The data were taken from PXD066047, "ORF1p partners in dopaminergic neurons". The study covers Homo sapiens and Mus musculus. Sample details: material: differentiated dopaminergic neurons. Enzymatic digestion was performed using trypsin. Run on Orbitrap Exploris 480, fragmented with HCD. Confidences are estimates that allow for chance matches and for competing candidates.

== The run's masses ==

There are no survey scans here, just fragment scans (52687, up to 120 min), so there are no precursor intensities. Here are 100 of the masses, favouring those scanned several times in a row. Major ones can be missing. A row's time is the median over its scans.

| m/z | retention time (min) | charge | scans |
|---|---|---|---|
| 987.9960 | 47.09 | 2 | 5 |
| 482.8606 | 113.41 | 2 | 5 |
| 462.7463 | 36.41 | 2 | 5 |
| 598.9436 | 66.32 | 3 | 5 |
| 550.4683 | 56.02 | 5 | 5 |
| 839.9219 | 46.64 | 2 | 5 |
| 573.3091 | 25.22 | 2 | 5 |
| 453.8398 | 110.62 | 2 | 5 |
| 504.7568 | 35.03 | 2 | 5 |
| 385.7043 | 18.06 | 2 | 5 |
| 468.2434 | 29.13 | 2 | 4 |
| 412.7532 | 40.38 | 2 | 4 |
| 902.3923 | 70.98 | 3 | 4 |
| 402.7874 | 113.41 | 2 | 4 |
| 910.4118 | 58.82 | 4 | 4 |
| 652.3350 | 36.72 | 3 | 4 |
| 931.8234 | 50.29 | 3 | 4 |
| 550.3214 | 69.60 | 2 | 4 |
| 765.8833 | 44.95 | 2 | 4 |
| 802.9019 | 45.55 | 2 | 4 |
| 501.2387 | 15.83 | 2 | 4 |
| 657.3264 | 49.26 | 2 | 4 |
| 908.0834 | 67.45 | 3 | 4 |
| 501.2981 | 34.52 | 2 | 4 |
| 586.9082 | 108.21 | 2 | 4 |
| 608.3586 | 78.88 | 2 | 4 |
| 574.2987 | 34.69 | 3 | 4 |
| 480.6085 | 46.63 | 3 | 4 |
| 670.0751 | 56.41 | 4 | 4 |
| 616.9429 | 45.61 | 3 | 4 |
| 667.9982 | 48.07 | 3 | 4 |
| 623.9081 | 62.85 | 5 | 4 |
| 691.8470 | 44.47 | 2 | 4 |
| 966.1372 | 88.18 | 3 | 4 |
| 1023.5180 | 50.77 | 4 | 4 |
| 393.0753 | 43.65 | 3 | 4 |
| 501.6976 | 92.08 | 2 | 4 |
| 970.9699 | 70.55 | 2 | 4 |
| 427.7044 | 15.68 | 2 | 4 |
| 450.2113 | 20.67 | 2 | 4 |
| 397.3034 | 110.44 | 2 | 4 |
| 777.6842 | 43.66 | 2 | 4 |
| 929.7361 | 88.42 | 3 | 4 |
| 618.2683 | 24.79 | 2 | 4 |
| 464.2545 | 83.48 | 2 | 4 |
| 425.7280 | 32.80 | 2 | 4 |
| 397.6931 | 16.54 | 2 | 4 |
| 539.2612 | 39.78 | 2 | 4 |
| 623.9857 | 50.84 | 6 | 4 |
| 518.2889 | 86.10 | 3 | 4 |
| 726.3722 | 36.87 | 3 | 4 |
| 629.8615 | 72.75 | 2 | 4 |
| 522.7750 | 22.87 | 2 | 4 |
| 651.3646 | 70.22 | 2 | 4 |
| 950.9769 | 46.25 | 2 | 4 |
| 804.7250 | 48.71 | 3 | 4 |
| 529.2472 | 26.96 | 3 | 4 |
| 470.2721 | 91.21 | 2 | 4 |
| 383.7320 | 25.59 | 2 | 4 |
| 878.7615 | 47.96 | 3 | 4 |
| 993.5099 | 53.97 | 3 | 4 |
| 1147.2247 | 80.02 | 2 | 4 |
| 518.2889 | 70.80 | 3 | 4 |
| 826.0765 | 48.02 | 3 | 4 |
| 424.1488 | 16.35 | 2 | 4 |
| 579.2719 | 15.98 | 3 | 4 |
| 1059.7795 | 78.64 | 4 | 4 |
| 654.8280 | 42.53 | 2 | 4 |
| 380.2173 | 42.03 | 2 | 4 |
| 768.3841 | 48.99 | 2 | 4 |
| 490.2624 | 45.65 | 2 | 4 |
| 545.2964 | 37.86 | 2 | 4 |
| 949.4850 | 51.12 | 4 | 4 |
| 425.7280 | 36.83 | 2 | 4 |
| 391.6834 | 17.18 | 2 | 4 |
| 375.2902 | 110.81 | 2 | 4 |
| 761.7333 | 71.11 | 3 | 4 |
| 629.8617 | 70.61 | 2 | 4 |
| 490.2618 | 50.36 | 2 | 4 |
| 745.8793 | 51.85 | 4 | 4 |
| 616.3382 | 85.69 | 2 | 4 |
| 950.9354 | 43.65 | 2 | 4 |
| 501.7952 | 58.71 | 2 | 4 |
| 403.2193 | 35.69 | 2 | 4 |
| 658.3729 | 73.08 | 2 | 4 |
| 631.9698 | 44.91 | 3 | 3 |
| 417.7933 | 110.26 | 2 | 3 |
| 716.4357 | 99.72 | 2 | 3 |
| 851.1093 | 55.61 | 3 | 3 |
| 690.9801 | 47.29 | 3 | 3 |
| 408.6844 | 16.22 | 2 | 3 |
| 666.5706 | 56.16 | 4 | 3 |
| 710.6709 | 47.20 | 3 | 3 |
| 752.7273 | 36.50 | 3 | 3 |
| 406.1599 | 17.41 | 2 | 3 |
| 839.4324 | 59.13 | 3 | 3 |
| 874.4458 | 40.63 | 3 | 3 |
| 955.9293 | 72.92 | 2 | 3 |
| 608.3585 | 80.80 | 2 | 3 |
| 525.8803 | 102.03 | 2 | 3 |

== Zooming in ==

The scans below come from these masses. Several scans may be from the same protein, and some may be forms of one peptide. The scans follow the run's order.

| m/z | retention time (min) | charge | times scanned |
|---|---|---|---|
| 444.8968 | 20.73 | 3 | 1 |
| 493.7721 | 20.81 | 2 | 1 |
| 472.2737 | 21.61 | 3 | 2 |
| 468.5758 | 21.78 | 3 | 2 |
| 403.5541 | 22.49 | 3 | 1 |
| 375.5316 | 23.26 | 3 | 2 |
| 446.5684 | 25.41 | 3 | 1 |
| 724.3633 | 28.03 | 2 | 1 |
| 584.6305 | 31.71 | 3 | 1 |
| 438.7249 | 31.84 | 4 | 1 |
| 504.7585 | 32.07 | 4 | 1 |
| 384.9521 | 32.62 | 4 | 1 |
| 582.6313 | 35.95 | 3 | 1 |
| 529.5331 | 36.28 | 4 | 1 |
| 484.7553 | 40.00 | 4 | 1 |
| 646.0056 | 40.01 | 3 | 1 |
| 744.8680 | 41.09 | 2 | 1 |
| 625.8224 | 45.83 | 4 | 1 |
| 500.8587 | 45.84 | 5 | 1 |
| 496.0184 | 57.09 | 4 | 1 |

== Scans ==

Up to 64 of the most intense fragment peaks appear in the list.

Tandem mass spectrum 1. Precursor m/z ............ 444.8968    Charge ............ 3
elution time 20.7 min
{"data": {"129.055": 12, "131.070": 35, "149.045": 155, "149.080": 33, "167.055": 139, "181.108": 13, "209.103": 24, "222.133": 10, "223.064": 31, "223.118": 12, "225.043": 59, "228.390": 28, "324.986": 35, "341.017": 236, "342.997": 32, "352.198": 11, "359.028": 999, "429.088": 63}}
Proposed sequence: unidentified

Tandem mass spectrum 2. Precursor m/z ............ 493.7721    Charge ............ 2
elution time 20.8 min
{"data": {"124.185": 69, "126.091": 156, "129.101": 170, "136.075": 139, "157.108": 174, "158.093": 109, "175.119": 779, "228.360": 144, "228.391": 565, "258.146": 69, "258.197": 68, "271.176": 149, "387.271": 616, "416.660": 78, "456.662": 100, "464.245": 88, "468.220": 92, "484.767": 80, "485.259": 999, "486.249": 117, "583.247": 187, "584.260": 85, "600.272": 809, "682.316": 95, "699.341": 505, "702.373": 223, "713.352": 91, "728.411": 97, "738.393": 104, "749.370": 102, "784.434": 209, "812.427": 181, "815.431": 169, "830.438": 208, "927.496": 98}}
Proposed sequence: RQAEDVIR
Est. probability: 99%
Runners-up: n/a
Source protein: Dermokine (DMKN, Q6E0U4)
Peak annotations:
175.12  y1
387.27  y3
702.37  y6
830.44  y7
600.27  b5
699.34  b6
812.43  b7
157.11  y1-H2O
158.09  y1-NH3
271.18  y2-NH3
468.22  b4-NH3
583.25  b5-NH3
682.32  b6-NH3
784.43  a7
484.77  precursor-H2O²⁺
485.26  precursor-NH3²⁺

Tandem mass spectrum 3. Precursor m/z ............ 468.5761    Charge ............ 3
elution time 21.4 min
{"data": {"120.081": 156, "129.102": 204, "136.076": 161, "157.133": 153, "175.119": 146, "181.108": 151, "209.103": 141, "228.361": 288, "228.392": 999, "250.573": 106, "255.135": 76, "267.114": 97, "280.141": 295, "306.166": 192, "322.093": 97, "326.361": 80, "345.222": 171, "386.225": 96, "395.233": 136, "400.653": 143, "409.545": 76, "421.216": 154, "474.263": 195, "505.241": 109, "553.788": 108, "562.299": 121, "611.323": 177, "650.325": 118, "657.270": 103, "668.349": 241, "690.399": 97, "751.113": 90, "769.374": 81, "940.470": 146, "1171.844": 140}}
Proposed sequence: AAHALGNTGHEIGR
Est. probability: 99%
Runners-up: n/a
Source protein: Dermokine (DMKN, Q6E0U4)
Peak annotations:
175.12  y1
345.22  y3
474.26  y4
611.32  y5
306.17  y5²⁺
668.35  y6
940.47  y9
421.22  y12³⁺
280.14  b3
650.33  y6-H2O
553.79  y11-H2O²⁺

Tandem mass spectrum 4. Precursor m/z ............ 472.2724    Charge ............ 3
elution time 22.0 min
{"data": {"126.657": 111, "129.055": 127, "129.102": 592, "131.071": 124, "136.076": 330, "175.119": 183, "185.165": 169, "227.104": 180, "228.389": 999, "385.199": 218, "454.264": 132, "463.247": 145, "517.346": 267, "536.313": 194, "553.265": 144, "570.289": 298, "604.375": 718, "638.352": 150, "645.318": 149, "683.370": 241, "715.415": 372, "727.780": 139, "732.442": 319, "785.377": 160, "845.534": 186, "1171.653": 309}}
Proposed sequence: KTNPEIQSTLRK
Est. probability: 90%
Runners-up: n/a
Source protein: Caspase-14 (CASP14, P31944), a common contaminant
Peak annotations:
517.35  y4
604.38  y5
732.44  y6
845.53  y7
536.31  y9²⁺
570.29  b5
683.37  b6
129.10  y1-H2O
715.42  y6-NH3
553.27  b5-NH3

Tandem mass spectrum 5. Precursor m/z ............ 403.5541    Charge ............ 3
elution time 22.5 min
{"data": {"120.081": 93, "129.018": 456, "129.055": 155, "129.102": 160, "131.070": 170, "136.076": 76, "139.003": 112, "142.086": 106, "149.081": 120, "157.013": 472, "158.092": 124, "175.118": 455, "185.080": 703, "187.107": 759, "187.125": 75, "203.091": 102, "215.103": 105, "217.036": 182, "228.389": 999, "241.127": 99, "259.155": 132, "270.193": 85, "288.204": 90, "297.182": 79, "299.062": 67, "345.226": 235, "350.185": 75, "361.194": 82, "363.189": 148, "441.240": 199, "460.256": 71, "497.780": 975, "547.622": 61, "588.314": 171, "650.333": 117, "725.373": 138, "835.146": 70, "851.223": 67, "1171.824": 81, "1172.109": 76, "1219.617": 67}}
Proposed sequence: DVIRHGADAVR
Est. probability: 99%
Runners-up: n/a
Source protein: Dermokine (DMKN, Q6E0U4)
Peak annotations:
175.12  y1
345.23  y3
460.26  y4
588.31  y6
725.37  y7
363.19  y7²⁺
441.24  y8²⁺
497.78  y9²⁺
215.10  b2
158.09  y1-NH3
187.11  a2

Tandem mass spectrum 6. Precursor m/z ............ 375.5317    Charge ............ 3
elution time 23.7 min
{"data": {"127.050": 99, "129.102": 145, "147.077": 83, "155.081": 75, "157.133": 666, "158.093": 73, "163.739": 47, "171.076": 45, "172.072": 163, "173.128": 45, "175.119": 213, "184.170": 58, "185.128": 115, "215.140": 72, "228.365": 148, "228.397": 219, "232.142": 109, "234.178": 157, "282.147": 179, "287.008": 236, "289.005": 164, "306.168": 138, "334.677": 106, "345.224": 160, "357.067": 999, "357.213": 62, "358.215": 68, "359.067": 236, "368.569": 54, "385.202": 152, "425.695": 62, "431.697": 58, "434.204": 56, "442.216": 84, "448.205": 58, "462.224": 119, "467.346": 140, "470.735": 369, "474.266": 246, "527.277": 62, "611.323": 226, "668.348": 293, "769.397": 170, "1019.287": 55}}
Compared with scan 3, this peptide measures about 279.13 Da lighter. Shared peaks include that scan's y1, y3, y4, y5, y5²⁺ and y6.
Proposed sequence: ALGNTGHEIGR
Est. probability: 99%
Runners-up: n/a
Source protein: Dermokine (DMKN, Q6E0U4)
Peak annotations:
175.12  y1
232.14  y2
345.22  y3
474.27  y4
611.32  y5
306.17  y5²⁺
668.35  y6
334.68  y6²⁺
769.40  y7
385.20  y7²⁺
442.22  y8²⁺
470.74  y9²⁺
527.28  y10²⁺
185.13  b2
158.09  y1-NH3
462.22  y9-NH3²⁺
157.13  a2
172.07  internal GN

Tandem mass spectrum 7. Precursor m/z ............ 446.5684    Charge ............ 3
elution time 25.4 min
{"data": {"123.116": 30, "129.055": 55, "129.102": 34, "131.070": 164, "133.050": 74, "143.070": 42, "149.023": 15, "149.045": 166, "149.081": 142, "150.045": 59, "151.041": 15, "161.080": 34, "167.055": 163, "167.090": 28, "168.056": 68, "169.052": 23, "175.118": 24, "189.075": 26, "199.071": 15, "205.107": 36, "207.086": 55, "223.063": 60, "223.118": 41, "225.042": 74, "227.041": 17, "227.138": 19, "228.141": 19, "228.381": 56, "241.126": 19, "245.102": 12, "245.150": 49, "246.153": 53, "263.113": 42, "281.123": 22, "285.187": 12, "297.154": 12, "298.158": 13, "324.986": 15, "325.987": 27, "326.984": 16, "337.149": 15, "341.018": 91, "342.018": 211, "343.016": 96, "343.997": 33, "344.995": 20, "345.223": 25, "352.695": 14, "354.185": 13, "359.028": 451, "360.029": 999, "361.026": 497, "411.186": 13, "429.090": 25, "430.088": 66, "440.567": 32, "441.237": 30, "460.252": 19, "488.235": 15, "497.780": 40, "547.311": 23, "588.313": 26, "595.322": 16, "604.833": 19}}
Compared with scan 5, this peptide measures about 129.04 Da heavier. Recurring here: that scan's y1, y3, y4, y6, y8²⁺ and y9²⁺.
Proposed sequence: EDVIRHGADAVR
Est. probability: 85%
Runners-up: n/a
Source protein: Dermokine (DMKN, Q6E0U4)
Peak annotations:
175.12  y1
345.22  y3
460.25  y4
588.31  y6
441.24  y8²⁺
497.78  y9²⁺
547.31  y10²⁺
604.83  y11²⁺
354.19  y7-H2O²⁺
595.32  b5-H2O
488.24  b9-H2O²⁺
440.57  precursor-H2O³⁺

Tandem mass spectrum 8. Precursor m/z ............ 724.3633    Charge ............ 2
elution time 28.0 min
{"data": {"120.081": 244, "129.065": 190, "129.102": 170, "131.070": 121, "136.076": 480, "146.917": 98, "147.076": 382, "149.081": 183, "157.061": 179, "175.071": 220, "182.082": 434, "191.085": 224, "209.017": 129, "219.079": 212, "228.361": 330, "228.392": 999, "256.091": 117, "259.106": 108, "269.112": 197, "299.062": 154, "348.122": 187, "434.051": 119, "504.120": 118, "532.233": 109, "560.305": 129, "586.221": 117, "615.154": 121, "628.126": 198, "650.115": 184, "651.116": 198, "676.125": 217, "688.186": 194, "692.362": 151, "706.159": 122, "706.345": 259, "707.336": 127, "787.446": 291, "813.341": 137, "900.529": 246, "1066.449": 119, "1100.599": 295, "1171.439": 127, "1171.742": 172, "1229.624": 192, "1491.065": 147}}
Proposed sequence: M(ox)AEAELVQEGKAR
Est. probability: 90%
Runners-up: n/a
Source protein: Caspase-14 (CASP14, P31944), a common contaminant
Peak annotations:
560.31  y5
787.45  y7
900.53  y8
1100.60  y10
219.08  b2
348.12  b3
191.09  a2
692.36  precursor-CH4SO²⁺

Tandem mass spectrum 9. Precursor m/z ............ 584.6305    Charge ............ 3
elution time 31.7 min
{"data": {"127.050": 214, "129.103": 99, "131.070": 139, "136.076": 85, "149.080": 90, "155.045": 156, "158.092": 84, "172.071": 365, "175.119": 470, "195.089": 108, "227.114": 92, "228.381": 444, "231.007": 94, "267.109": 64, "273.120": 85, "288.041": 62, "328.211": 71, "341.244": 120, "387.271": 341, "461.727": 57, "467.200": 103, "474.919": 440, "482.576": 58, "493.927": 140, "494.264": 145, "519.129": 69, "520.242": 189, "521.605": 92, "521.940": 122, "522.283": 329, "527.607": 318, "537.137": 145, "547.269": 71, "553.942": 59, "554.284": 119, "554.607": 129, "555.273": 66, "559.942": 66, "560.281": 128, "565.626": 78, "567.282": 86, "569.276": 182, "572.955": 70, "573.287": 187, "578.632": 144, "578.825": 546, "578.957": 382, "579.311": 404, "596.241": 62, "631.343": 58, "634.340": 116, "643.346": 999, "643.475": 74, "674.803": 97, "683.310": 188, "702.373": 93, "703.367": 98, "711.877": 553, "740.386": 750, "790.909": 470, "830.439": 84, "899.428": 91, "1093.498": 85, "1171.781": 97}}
Against scan 2, the neutral mass is about 765.34 Da heavier. Shared peaks include scan 2's y1, y3, y6 and y7.
Proposed sequence: GNTGHEIGRQAEDVIR
Est. probability: 99%
Runners-up: n/a
Source protein: Dermokine (DMKN, Q6E0U4)
Peak annotations:
175.12  y1
387.27  y3
631.34  y5
702.37  y6
830.44  y7
522.28  y9²⁺
578.83  y10²⁺
643.35  y11²⁺
711.88  y12²⁺
740.39  y13²⁺
493.93  y13³⁺
790.91  y14²⁺
527.61  y14³⁺
565.63  y15³⁺
172.07  b2
273.12  b3
467.20  b5
596.24  b6
461.73  b9²⁺
683.31  b13²⁺
158.09  y1-NH3
634.34  y11-H2O²⁺
703.37  y12-NH3²⁺
155.05  b2-NH3
674.80  b13-NH3²⁺
578.63  precursor-H2O³⁺
578.96  precursor-NH3³⁺
195.09  internal GH
267.11  internal HE
494.26  y13³⁺ M+1

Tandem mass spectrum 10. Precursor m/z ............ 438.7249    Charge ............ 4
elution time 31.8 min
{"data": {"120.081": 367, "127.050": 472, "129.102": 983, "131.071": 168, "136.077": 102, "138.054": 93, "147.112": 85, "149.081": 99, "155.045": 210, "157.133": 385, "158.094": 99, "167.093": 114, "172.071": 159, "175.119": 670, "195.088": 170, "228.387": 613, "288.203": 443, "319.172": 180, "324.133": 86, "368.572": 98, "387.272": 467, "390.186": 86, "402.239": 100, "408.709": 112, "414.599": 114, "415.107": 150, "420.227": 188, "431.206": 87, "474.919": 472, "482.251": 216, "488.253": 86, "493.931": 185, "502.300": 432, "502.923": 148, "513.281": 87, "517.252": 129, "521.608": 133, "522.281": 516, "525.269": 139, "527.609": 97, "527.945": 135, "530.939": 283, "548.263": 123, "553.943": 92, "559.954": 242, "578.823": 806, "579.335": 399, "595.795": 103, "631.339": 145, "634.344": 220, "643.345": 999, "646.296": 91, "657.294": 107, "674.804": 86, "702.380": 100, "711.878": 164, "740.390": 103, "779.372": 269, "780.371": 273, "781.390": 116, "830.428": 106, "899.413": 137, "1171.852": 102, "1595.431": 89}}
Same neutral mass as scan 9, in a different charge state and at about the same time. The peaks in common include that scan's y7, y9²⁺, y10²⁺, y11²⁺, y12²⁺, y13²⁺, y13³⁺ and y14³⁺.
Proposed sequence: GNTGHEIGRQAEDVIR
Est. probability: 99%
Runners-up: n/a
Source protein: Dermokine (DMKN, Q6E0U4)
Peak annotations:
175.12  y1
288.20  y2
387.27  y3
502.30  y4
631.34  y5
702.38  y6
830.43  y7
522.28  y9²⁺
578.82  y10²⁺
643.35  y11²⁺
711.88  y12²⁺
474.92  y12³⁺
740.39  y13²⁺
493.93  y13³⁺
527.61  y14³⁺
172.07  b2
158.09  y1-NH3
513.28  y9-H2O²⁺
634.34  y11-H2O²⁺
155.05  b2-NH3
517.25  b10-NH3²⁺
674.80  b13-NH3²⁺
780.37  b15-H2O²⁺
167.09  internal GH-CO
195.09  internal GH
527.95  y14³⁺ M+1

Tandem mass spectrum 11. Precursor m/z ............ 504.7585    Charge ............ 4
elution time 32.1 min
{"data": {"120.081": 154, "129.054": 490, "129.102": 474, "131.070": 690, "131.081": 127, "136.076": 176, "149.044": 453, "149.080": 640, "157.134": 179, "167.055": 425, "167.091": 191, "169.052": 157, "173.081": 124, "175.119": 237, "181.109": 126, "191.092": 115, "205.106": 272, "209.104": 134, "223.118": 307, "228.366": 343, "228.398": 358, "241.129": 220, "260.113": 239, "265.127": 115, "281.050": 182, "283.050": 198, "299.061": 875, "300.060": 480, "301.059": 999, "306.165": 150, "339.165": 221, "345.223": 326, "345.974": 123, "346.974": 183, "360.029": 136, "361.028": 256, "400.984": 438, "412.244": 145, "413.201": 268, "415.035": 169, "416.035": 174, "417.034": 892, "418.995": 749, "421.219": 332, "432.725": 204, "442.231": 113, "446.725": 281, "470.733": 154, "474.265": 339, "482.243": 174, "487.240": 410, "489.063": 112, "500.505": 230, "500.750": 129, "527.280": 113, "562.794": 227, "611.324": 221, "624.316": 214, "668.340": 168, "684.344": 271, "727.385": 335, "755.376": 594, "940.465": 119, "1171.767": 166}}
Compared with scan 3, this peptide measures about 612.30 Da heavier. The peaks in common include scan 3's y1, y3, y4, y5, y5²⁺, y6, y9 and y12³⁺.
Proposed sequence: GNRVGEAAHALGNTGHEIGR
Est. probability: 99%
Runners-up: n/a
Source protein: Dermokine (DMKN, Q6E0U4)
Peak annotations:
175.12  y1
345.22  y3
474.27  y4
611.32  y5
306.17  y5²⁺
668.34  y6
442.23  y8²⁺
940.47  y9
470.73  y9²⁺
527.28  y10²⁺
562.79  y11²⁺
421.22  y12³⁺
684.34  b7
755.38  b8
446.73  b9²⁺
482.24  b10²⁺
624.32  b13²⁺
727.39  a8
500.51  precursor-NH3⁴⁺

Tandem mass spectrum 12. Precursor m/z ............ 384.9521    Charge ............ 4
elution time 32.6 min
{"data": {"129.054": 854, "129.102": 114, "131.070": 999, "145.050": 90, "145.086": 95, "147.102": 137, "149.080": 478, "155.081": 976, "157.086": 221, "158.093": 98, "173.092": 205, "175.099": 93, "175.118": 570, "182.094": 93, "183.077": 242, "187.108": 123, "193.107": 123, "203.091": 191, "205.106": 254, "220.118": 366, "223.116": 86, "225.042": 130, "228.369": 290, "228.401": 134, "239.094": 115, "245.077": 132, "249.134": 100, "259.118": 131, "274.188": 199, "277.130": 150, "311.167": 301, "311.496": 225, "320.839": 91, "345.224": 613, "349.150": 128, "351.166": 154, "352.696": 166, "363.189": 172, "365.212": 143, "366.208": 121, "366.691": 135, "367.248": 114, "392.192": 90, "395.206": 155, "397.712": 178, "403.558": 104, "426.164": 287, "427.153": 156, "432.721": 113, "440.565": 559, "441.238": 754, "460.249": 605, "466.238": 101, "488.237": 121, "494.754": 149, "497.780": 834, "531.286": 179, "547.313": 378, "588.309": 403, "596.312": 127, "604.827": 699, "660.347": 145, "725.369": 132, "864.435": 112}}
Compared with scan 7, this peptide measures about 199.10 Da heavier. Recurring here: scan 7's y1, y3, y4, y6, y8²⁺, y9²⁺, y10²⁺ and y11²⁺.
Proposed sequence: QAEDVIRHGADAVR
Est. probability: 99%
Runners-up: n/a
Source protein: Dermokine (DMKN, Q6E0U4)
Peak annotations:
175.12  y1
274.19  y2
345.22  y3
460.25  y4
531.29  y5
588.31  y6
725.37  y7
363.19  y7²⁺
441.24  y8²⁺
497.78  y9²⁺
547.31  y10²⁺
365.21  y10³⁺
604.83  y11²⁺
403.56  y11³⁺
158.09  y1-NH3
864.44  y8-NH3
432.72  y8-NH3²⁺
596.31  y11-NH3²⁺
660.35  y12-H2O²⁺
182.09  b2-H2O
183.08  b2-NH3
426.16  b4-H2O
397.71  b7-H2O²⁺
466.24  b8-H2O²⁺
494.75  b9-H2O²⁺
245.08  internal ED

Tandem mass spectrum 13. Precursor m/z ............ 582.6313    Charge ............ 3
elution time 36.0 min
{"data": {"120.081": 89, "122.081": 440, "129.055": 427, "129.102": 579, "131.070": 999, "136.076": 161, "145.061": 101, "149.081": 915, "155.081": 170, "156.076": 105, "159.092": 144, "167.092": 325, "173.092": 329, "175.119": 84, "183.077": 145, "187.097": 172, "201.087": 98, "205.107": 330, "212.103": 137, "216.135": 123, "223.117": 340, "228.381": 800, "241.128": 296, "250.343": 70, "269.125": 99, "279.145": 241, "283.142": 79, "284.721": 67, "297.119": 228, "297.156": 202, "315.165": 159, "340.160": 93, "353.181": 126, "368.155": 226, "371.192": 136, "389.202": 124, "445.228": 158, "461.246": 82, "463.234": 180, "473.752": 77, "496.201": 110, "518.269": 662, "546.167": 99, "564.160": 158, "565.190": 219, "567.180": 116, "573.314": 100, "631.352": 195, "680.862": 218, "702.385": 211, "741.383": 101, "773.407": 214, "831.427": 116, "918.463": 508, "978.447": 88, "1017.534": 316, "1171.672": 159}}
Proposed sequence: EAGGAAGSKVSEALGQGTR
Est. probability: 99%
Runners-up: n/a
Source protein: Dermokine (DMKN, Q6E0U4)
Peak annotations:
175.12  y1
461.25  y4
518.27  y5
631.35  y6
702.39  y7
831.43  y8
918.46  y9
1017.53  y10
573.31  y11²⁺
680.86  y14²⁺
773.41  y17²⁺
201.09  b2
183.08  b2-H2O
297.12  b4-H2O
368.16  b5-H2O
173.09  a2
371.19  internal EALG

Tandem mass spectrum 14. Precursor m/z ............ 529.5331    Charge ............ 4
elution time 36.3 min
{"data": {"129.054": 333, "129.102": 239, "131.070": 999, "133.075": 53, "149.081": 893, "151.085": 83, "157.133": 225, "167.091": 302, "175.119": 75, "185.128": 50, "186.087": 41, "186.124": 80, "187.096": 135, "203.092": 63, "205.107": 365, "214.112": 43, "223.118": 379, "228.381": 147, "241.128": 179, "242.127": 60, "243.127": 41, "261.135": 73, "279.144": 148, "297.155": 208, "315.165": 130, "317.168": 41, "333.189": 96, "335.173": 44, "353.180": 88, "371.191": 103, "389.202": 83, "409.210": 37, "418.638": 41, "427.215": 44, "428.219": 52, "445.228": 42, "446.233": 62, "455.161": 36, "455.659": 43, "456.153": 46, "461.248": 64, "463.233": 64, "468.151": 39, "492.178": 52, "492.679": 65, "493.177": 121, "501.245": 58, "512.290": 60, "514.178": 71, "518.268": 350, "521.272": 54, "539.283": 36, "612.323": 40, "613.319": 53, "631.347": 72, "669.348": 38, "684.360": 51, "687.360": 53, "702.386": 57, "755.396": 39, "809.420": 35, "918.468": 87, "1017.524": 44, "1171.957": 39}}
Compared with scan 13, the neutral mass is about 369.23 Da heavier. The peaks in common include that scan's y1, y4, y5, y6, y7, y9 and y10.
Proposed sequence: AIGKEAGGAAGSKVSEALGQGTR
Est. probability: 99%
Runners-up: n/a
Source protein: Dermokine (DMKN, Q6E0U4)
Peak annotations:
175.12  y1
333.19  y3
461.25  y4
518.27  y5
631.35  y6
702.39  y7
918.47  y9
1017.52  y10
185.13  b2
684.36  b8
755.40  b9
501.25  y5-NH3
809.42  b10-NH3
157.13  a2

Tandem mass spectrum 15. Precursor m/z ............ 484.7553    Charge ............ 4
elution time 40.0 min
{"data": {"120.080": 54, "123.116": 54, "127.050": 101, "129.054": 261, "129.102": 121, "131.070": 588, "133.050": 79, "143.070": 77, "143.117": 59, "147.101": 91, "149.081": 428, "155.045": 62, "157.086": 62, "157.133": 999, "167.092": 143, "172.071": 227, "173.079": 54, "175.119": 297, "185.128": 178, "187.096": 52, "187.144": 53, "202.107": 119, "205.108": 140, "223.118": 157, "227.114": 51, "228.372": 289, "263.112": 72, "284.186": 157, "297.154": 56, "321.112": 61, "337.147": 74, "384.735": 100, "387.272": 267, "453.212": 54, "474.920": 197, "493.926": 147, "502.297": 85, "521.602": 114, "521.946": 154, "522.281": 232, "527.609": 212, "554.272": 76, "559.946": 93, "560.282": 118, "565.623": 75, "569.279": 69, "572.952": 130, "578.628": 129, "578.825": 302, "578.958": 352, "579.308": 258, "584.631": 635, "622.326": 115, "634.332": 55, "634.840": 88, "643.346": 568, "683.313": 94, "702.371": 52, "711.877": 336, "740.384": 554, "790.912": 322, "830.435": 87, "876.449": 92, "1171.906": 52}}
Relative to scan 10, this peptide measures about 184.12 Da heavier. The peaks in common include scan 10's y9²⁺, y10²⁺, y11²⁺, y12²⁺, y12³⁺, y13²⁺, y13³⁺ and y14³⁺.
Proposed sequence: ALGNTGHEIGRQAEDVIR
Est. probability: 99%
Runners-up: n/a
Source protein: Dermokine (DMKN, Q6E0U4)
Peak annotations:
175.12  y1
387.27  y3
502.30  y4
702.37  y6
830.44  y7
522.28  y9²⁺
578.83  y10²⁺
643.35  y11²⁺
711.88  y12²⁺
474.92  y12³⁺
740.38  y13²⁺
493.93  y13³⁺
790.91  y14²⁺
527.61  y14³⁺
565.62  y15³⁺
876.45  y16²⁺
584.63  y16³⁺
622.33  y17³⁺
185.13  b2
157.13  a2
172.07  internal GN

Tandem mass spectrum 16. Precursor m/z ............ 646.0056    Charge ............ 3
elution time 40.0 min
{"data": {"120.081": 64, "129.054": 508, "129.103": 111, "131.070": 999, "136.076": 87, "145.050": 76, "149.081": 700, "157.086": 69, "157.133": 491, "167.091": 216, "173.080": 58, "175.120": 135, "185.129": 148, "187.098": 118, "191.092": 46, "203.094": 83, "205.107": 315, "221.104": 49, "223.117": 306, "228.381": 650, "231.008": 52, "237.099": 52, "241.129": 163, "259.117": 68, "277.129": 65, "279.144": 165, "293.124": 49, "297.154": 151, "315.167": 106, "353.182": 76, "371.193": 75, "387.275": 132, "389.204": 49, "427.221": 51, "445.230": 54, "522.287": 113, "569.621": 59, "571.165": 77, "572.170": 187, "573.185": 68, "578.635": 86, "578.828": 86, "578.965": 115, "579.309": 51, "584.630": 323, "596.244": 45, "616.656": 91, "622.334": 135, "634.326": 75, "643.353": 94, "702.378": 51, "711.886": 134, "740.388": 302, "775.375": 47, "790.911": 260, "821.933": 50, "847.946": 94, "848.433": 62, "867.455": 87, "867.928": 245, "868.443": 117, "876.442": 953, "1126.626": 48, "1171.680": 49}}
The same neutral mass as scan 15, at another charge and at about the same time. The peaks in common include scan 15's y9²⁺, y10²⁺, y11²⁺, y12²⁺, y13²⁺, y14²⁺, y16²⁺ and y16³⁺.
Proposed sequence: ALGNTGHEIGRQAEDVIR
Est. probability: 99%
Runners-up: n/a
Source protein: Dermokine (DMKN, Q6E0U4)
Peak annotations:
175.12  y1
387.28  y3
702.38  y6
522.29  y9²⁺
578.83  y10²⁺
643.35  y11²⁺
711.89  y12²⁺
740.39  y13²⁺
790.91  y14²⁺
847.95  y15²⁺
876.44  y16²⁺
584.63  y16³⁺
185.13  b2
775.38  b15²⁺
867.46  y16-H2O²⁺
867.93  y16-NH3²⁺
157.13  a2

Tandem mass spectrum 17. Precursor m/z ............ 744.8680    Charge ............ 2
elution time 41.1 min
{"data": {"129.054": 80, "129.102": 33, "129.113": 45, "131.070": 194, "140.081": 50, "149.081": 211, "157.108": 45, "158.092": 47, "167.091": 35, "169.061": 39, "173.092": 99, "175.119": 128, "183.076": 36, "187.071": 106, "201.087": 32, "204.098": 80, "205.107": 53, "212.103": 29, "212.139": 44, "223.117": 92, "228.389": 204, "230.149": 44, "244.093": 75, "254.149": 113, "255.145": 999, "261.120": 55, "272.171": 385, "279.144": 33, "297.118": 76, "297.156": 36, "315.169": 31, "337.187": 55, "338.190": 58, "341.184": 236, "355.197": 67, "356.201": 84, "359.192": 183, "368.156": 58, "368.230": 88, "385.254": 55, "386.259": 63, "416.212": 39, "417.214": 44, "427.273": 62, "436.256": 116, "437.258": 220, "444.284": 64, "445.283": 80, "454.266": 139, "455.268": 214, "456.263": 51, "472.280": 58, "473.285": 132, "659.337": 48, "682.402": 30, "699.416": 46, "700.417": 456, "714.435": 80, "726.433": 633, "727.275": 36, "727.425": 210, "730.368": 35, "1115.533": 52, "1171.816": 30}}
Compared with scan 13, this peptide measures about 257.15 Da lighter. The peaks in common include scan 13's b2. Moved by the same mass: that scan's y4 to 204.10 (y2 here), y5 to 261.12 (y3 here).
Proposed sequence: EAGGAAGSKVSEALGQG
Est. probability: 75%
Runners-up: n/a
Source protein: Dermokine (DMKN, Q6E0U4), if the peptide is right
Peak annotations:
204.10  y2
261.12  y3
201.09  b2
1115.53  b13
187.07  y2-NH3
244.09  y3-NH3
183.08  b2-H2O
297.12  b4-H2O
368.16  b5-H2O
173.09  a2

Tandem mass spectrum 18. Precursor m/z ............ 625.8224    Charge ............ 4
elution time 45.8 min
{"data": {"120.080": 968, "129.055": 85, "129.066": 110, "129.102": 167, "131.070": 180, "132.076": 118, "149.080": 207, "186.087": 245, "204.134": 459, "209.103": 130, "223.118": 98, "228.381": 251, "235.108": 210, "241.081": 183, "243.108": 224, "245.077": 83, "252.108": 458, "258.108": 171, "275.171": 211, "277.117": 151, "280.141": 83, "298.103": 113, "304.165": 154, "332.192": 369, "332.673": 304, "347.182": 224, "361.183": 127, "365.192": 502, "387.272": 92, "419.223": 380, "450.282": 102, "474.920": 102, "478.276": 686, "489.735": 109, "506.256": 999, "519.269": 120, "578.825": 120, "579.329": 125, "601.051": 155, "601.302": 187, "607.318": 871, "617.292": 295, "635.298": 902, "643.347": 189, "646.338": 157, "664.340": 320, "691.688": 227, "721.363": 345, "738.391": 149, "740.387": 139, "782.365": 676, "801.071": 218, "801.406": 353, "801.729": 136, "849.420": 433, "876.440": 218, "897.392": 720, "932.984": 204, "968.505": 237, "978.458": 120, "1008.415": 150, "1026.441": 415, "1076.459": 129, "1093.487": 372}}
Relative to scan 16, this peptide measures about 564.27 Da heavier. The peaks in common include scan 16's y3, y10²⁺, y11²⁺, y13²⁺ and y16²⁺.
Proposed sequence: VGEAAHALGNTGHEIGRQAEDVIR
Est. probability: 90%
Runners-up: n/a
Source protein: Dermokine (DMKN, Q6E0U4)
Peak annotations:
387.27  y3
578.83  y10²⁺
643.35  y11²⁺
474.92  y12³⁺
740.39  y13²⁺
876.44  y16²⁺
932.98  y17²⁺
968.51  y18²⁺
691.69  y19³⁺
801.07  y23³⁺
601.05  y23⁴⁺
129.10  a2
579.33  y10²⁺ M+1
601.30  y23⁴⁺ M+1
801.41  y23³⁺ M+1

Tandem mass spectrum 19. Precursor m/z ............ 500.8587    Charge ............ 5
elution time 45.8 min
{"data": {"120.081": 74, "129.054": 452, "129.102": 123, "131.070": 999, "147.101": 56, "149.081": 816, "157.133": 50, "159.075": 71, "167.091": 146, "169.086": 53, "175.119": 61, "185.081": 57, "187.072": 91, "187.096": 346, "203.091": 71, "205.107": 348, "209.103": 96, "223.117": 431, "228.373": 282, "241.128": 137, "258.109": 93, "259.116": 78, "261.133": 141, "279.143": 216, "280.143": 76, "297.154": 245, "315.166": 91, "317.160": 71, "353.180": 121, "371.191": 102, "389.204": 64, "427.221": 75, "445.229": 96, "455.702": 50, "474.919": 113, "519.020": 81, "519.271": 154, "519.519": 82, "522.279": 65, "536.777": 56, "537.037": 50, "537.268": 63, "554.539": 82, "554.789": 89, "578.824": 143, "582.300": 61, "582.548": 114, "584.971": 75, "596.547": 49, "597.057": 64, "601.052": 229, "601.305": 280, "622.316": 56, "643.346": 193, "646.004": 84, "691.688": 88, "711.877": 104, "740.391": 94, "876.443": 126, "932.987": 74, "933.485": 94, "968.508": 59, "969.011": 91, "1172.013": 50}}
The same neutral mass as scan 18, at another charge and at about the same time. Recurring here: scan 18's y10²⁺, y11²⁺, y12³⁺, y13²⁺, y16²⁺, y17²⁺, y18²⁺ and y19³⁺.
Proposed sequence: VGEAAHALGNTGHEIGRQAEDVIR
Est. probability: 90%
Runners-up: n/a
Source protein: Dermokine (DMKN, Q6E0U4)
Peak annotations:
175.12  y1
522.28  y9²⁺
578.82  y10²⁺
643.35  y11²⁺
711.88  y12²⁺
474.92  y12³⁺
740.39  y13²⁺
876.44  y16²⁺
932.99  y17²⁺
622.32  y17³⁺
968.51  y18²⁺
646.00  y18³⁺
691.69  y19³⁺
129.10  a2
933.49  y17²⁺ M+1
969.01  y18²⁺ M+1

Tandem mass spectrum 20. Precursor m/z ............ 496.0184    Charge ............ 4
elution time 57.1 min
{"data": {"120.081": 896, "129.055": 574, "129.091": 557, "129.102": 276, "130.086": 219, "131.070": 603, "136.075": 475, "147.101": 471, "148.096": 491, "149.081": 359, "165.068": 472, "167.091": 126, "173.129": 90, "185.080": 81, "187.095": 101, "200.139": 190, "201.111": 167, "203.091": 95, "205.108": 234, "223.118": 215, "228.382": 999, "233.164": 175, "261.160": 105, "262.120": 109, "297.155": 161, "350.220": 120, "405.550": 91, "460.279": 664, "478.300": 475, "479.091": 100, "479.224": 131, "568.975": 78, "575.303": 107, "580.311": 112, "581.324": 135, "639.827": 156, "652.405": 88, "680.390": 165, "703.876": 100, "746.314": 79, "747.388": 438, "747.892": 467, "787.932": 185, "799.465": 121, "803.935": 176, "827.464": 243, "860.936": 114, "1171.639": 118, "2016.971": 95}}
Proposed sequence: LFNLSKEDDVRQYVVR
Est. probability: 90%
Runners-up: n/a
Source protein: Small ribosomal subunit protein eS6 (RPS6, P62753)
Peak annotations:
460.28  y7²⁺
575.30  y9²⁺
639.83  y10²⁺
703.88  y11²⁺
747.39  y12²⁺
803.94  y13²⁺
261.16  b2
233.16  a2
120.08  imm(F)
136.08  imm(Y)
747.89  y12²⁺ M+1

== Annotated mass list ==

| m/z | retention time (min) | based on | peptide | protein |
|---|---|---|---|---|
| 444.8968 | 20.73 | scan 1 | unassigned | - |
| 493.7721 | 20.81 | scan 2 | RQAEDVIR | DMKN |
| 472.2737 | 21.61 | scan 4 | KTNPEIQSTLRK | CASP14, a contaminant |
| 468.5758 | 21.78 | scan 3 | AAHALGNTGHEIGR | DMKN |
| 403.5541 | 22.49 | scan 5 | DVIRHGADAVR | DMKN |
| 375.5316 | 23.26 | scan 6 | ALGNTGHEIGR | DMKN |
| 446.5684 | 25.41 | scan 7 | EDVIRHGADAVR | DMKN |
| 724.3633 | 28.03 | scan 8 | M(ox)AEAELVQEGKAR | CASP14, a contaminant |
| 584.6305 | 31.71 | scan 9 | GNTGHEIGRQAEDVIR | DMKN |
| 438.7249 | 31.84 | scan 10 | GNTGHEIGRQAEDVIR | DMKN |
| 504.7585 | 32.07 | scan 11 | GNRVGEAAHALGNTGHEIGR | DMKN |
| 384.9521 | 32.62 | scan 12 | QAEDVIRHGADAVR | DMKN |
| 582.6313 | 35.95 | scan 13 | EAGGAAGSKVSEALGQGTR | DMKN |
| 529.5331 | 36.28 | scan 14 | AIGKEAGGAAGSKVSEALGQGTR | DMKN |
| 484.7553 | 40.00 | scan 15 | ALGNTGHEIGRQAEDVIR | DMKN |
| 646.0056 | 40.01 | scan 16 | ALGNTGHEIGRQAEDVIR | DMKN |
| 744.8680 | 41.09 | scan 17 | EAGGAAGSKVSEALGQG (uncertain) | DMKN, if the peptide is right |
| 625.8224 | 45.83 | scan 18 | VGEAAHALGNTGHEIGRQAEDVIR | DMKN |
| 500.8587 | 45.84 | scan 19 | VGEAAHALGNTGHEIGRQAEDVIR | DMKN |
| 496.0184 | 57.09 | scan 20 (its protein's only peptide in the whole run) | LFNLSKEDDVRQYVVR | RPS6 (rests on one peptide) |

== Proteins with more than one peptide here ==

- Scans 2, 3, 5, 6, 7, 9, 10, 11, 12, 13, 14, 15, 16, 18 and 19: 12 peptides of Dermokine (DMKN, Q6E0U4). These scans cover residues 54-76 and 96-129 of its 476 residues. Scan 17 may belong here too.
- Scans 4 and 8: 2 peptides of Caspase-14 (CASP14, P31944), a common contaminant. These scans cover residues 213-237 of its 242 residues.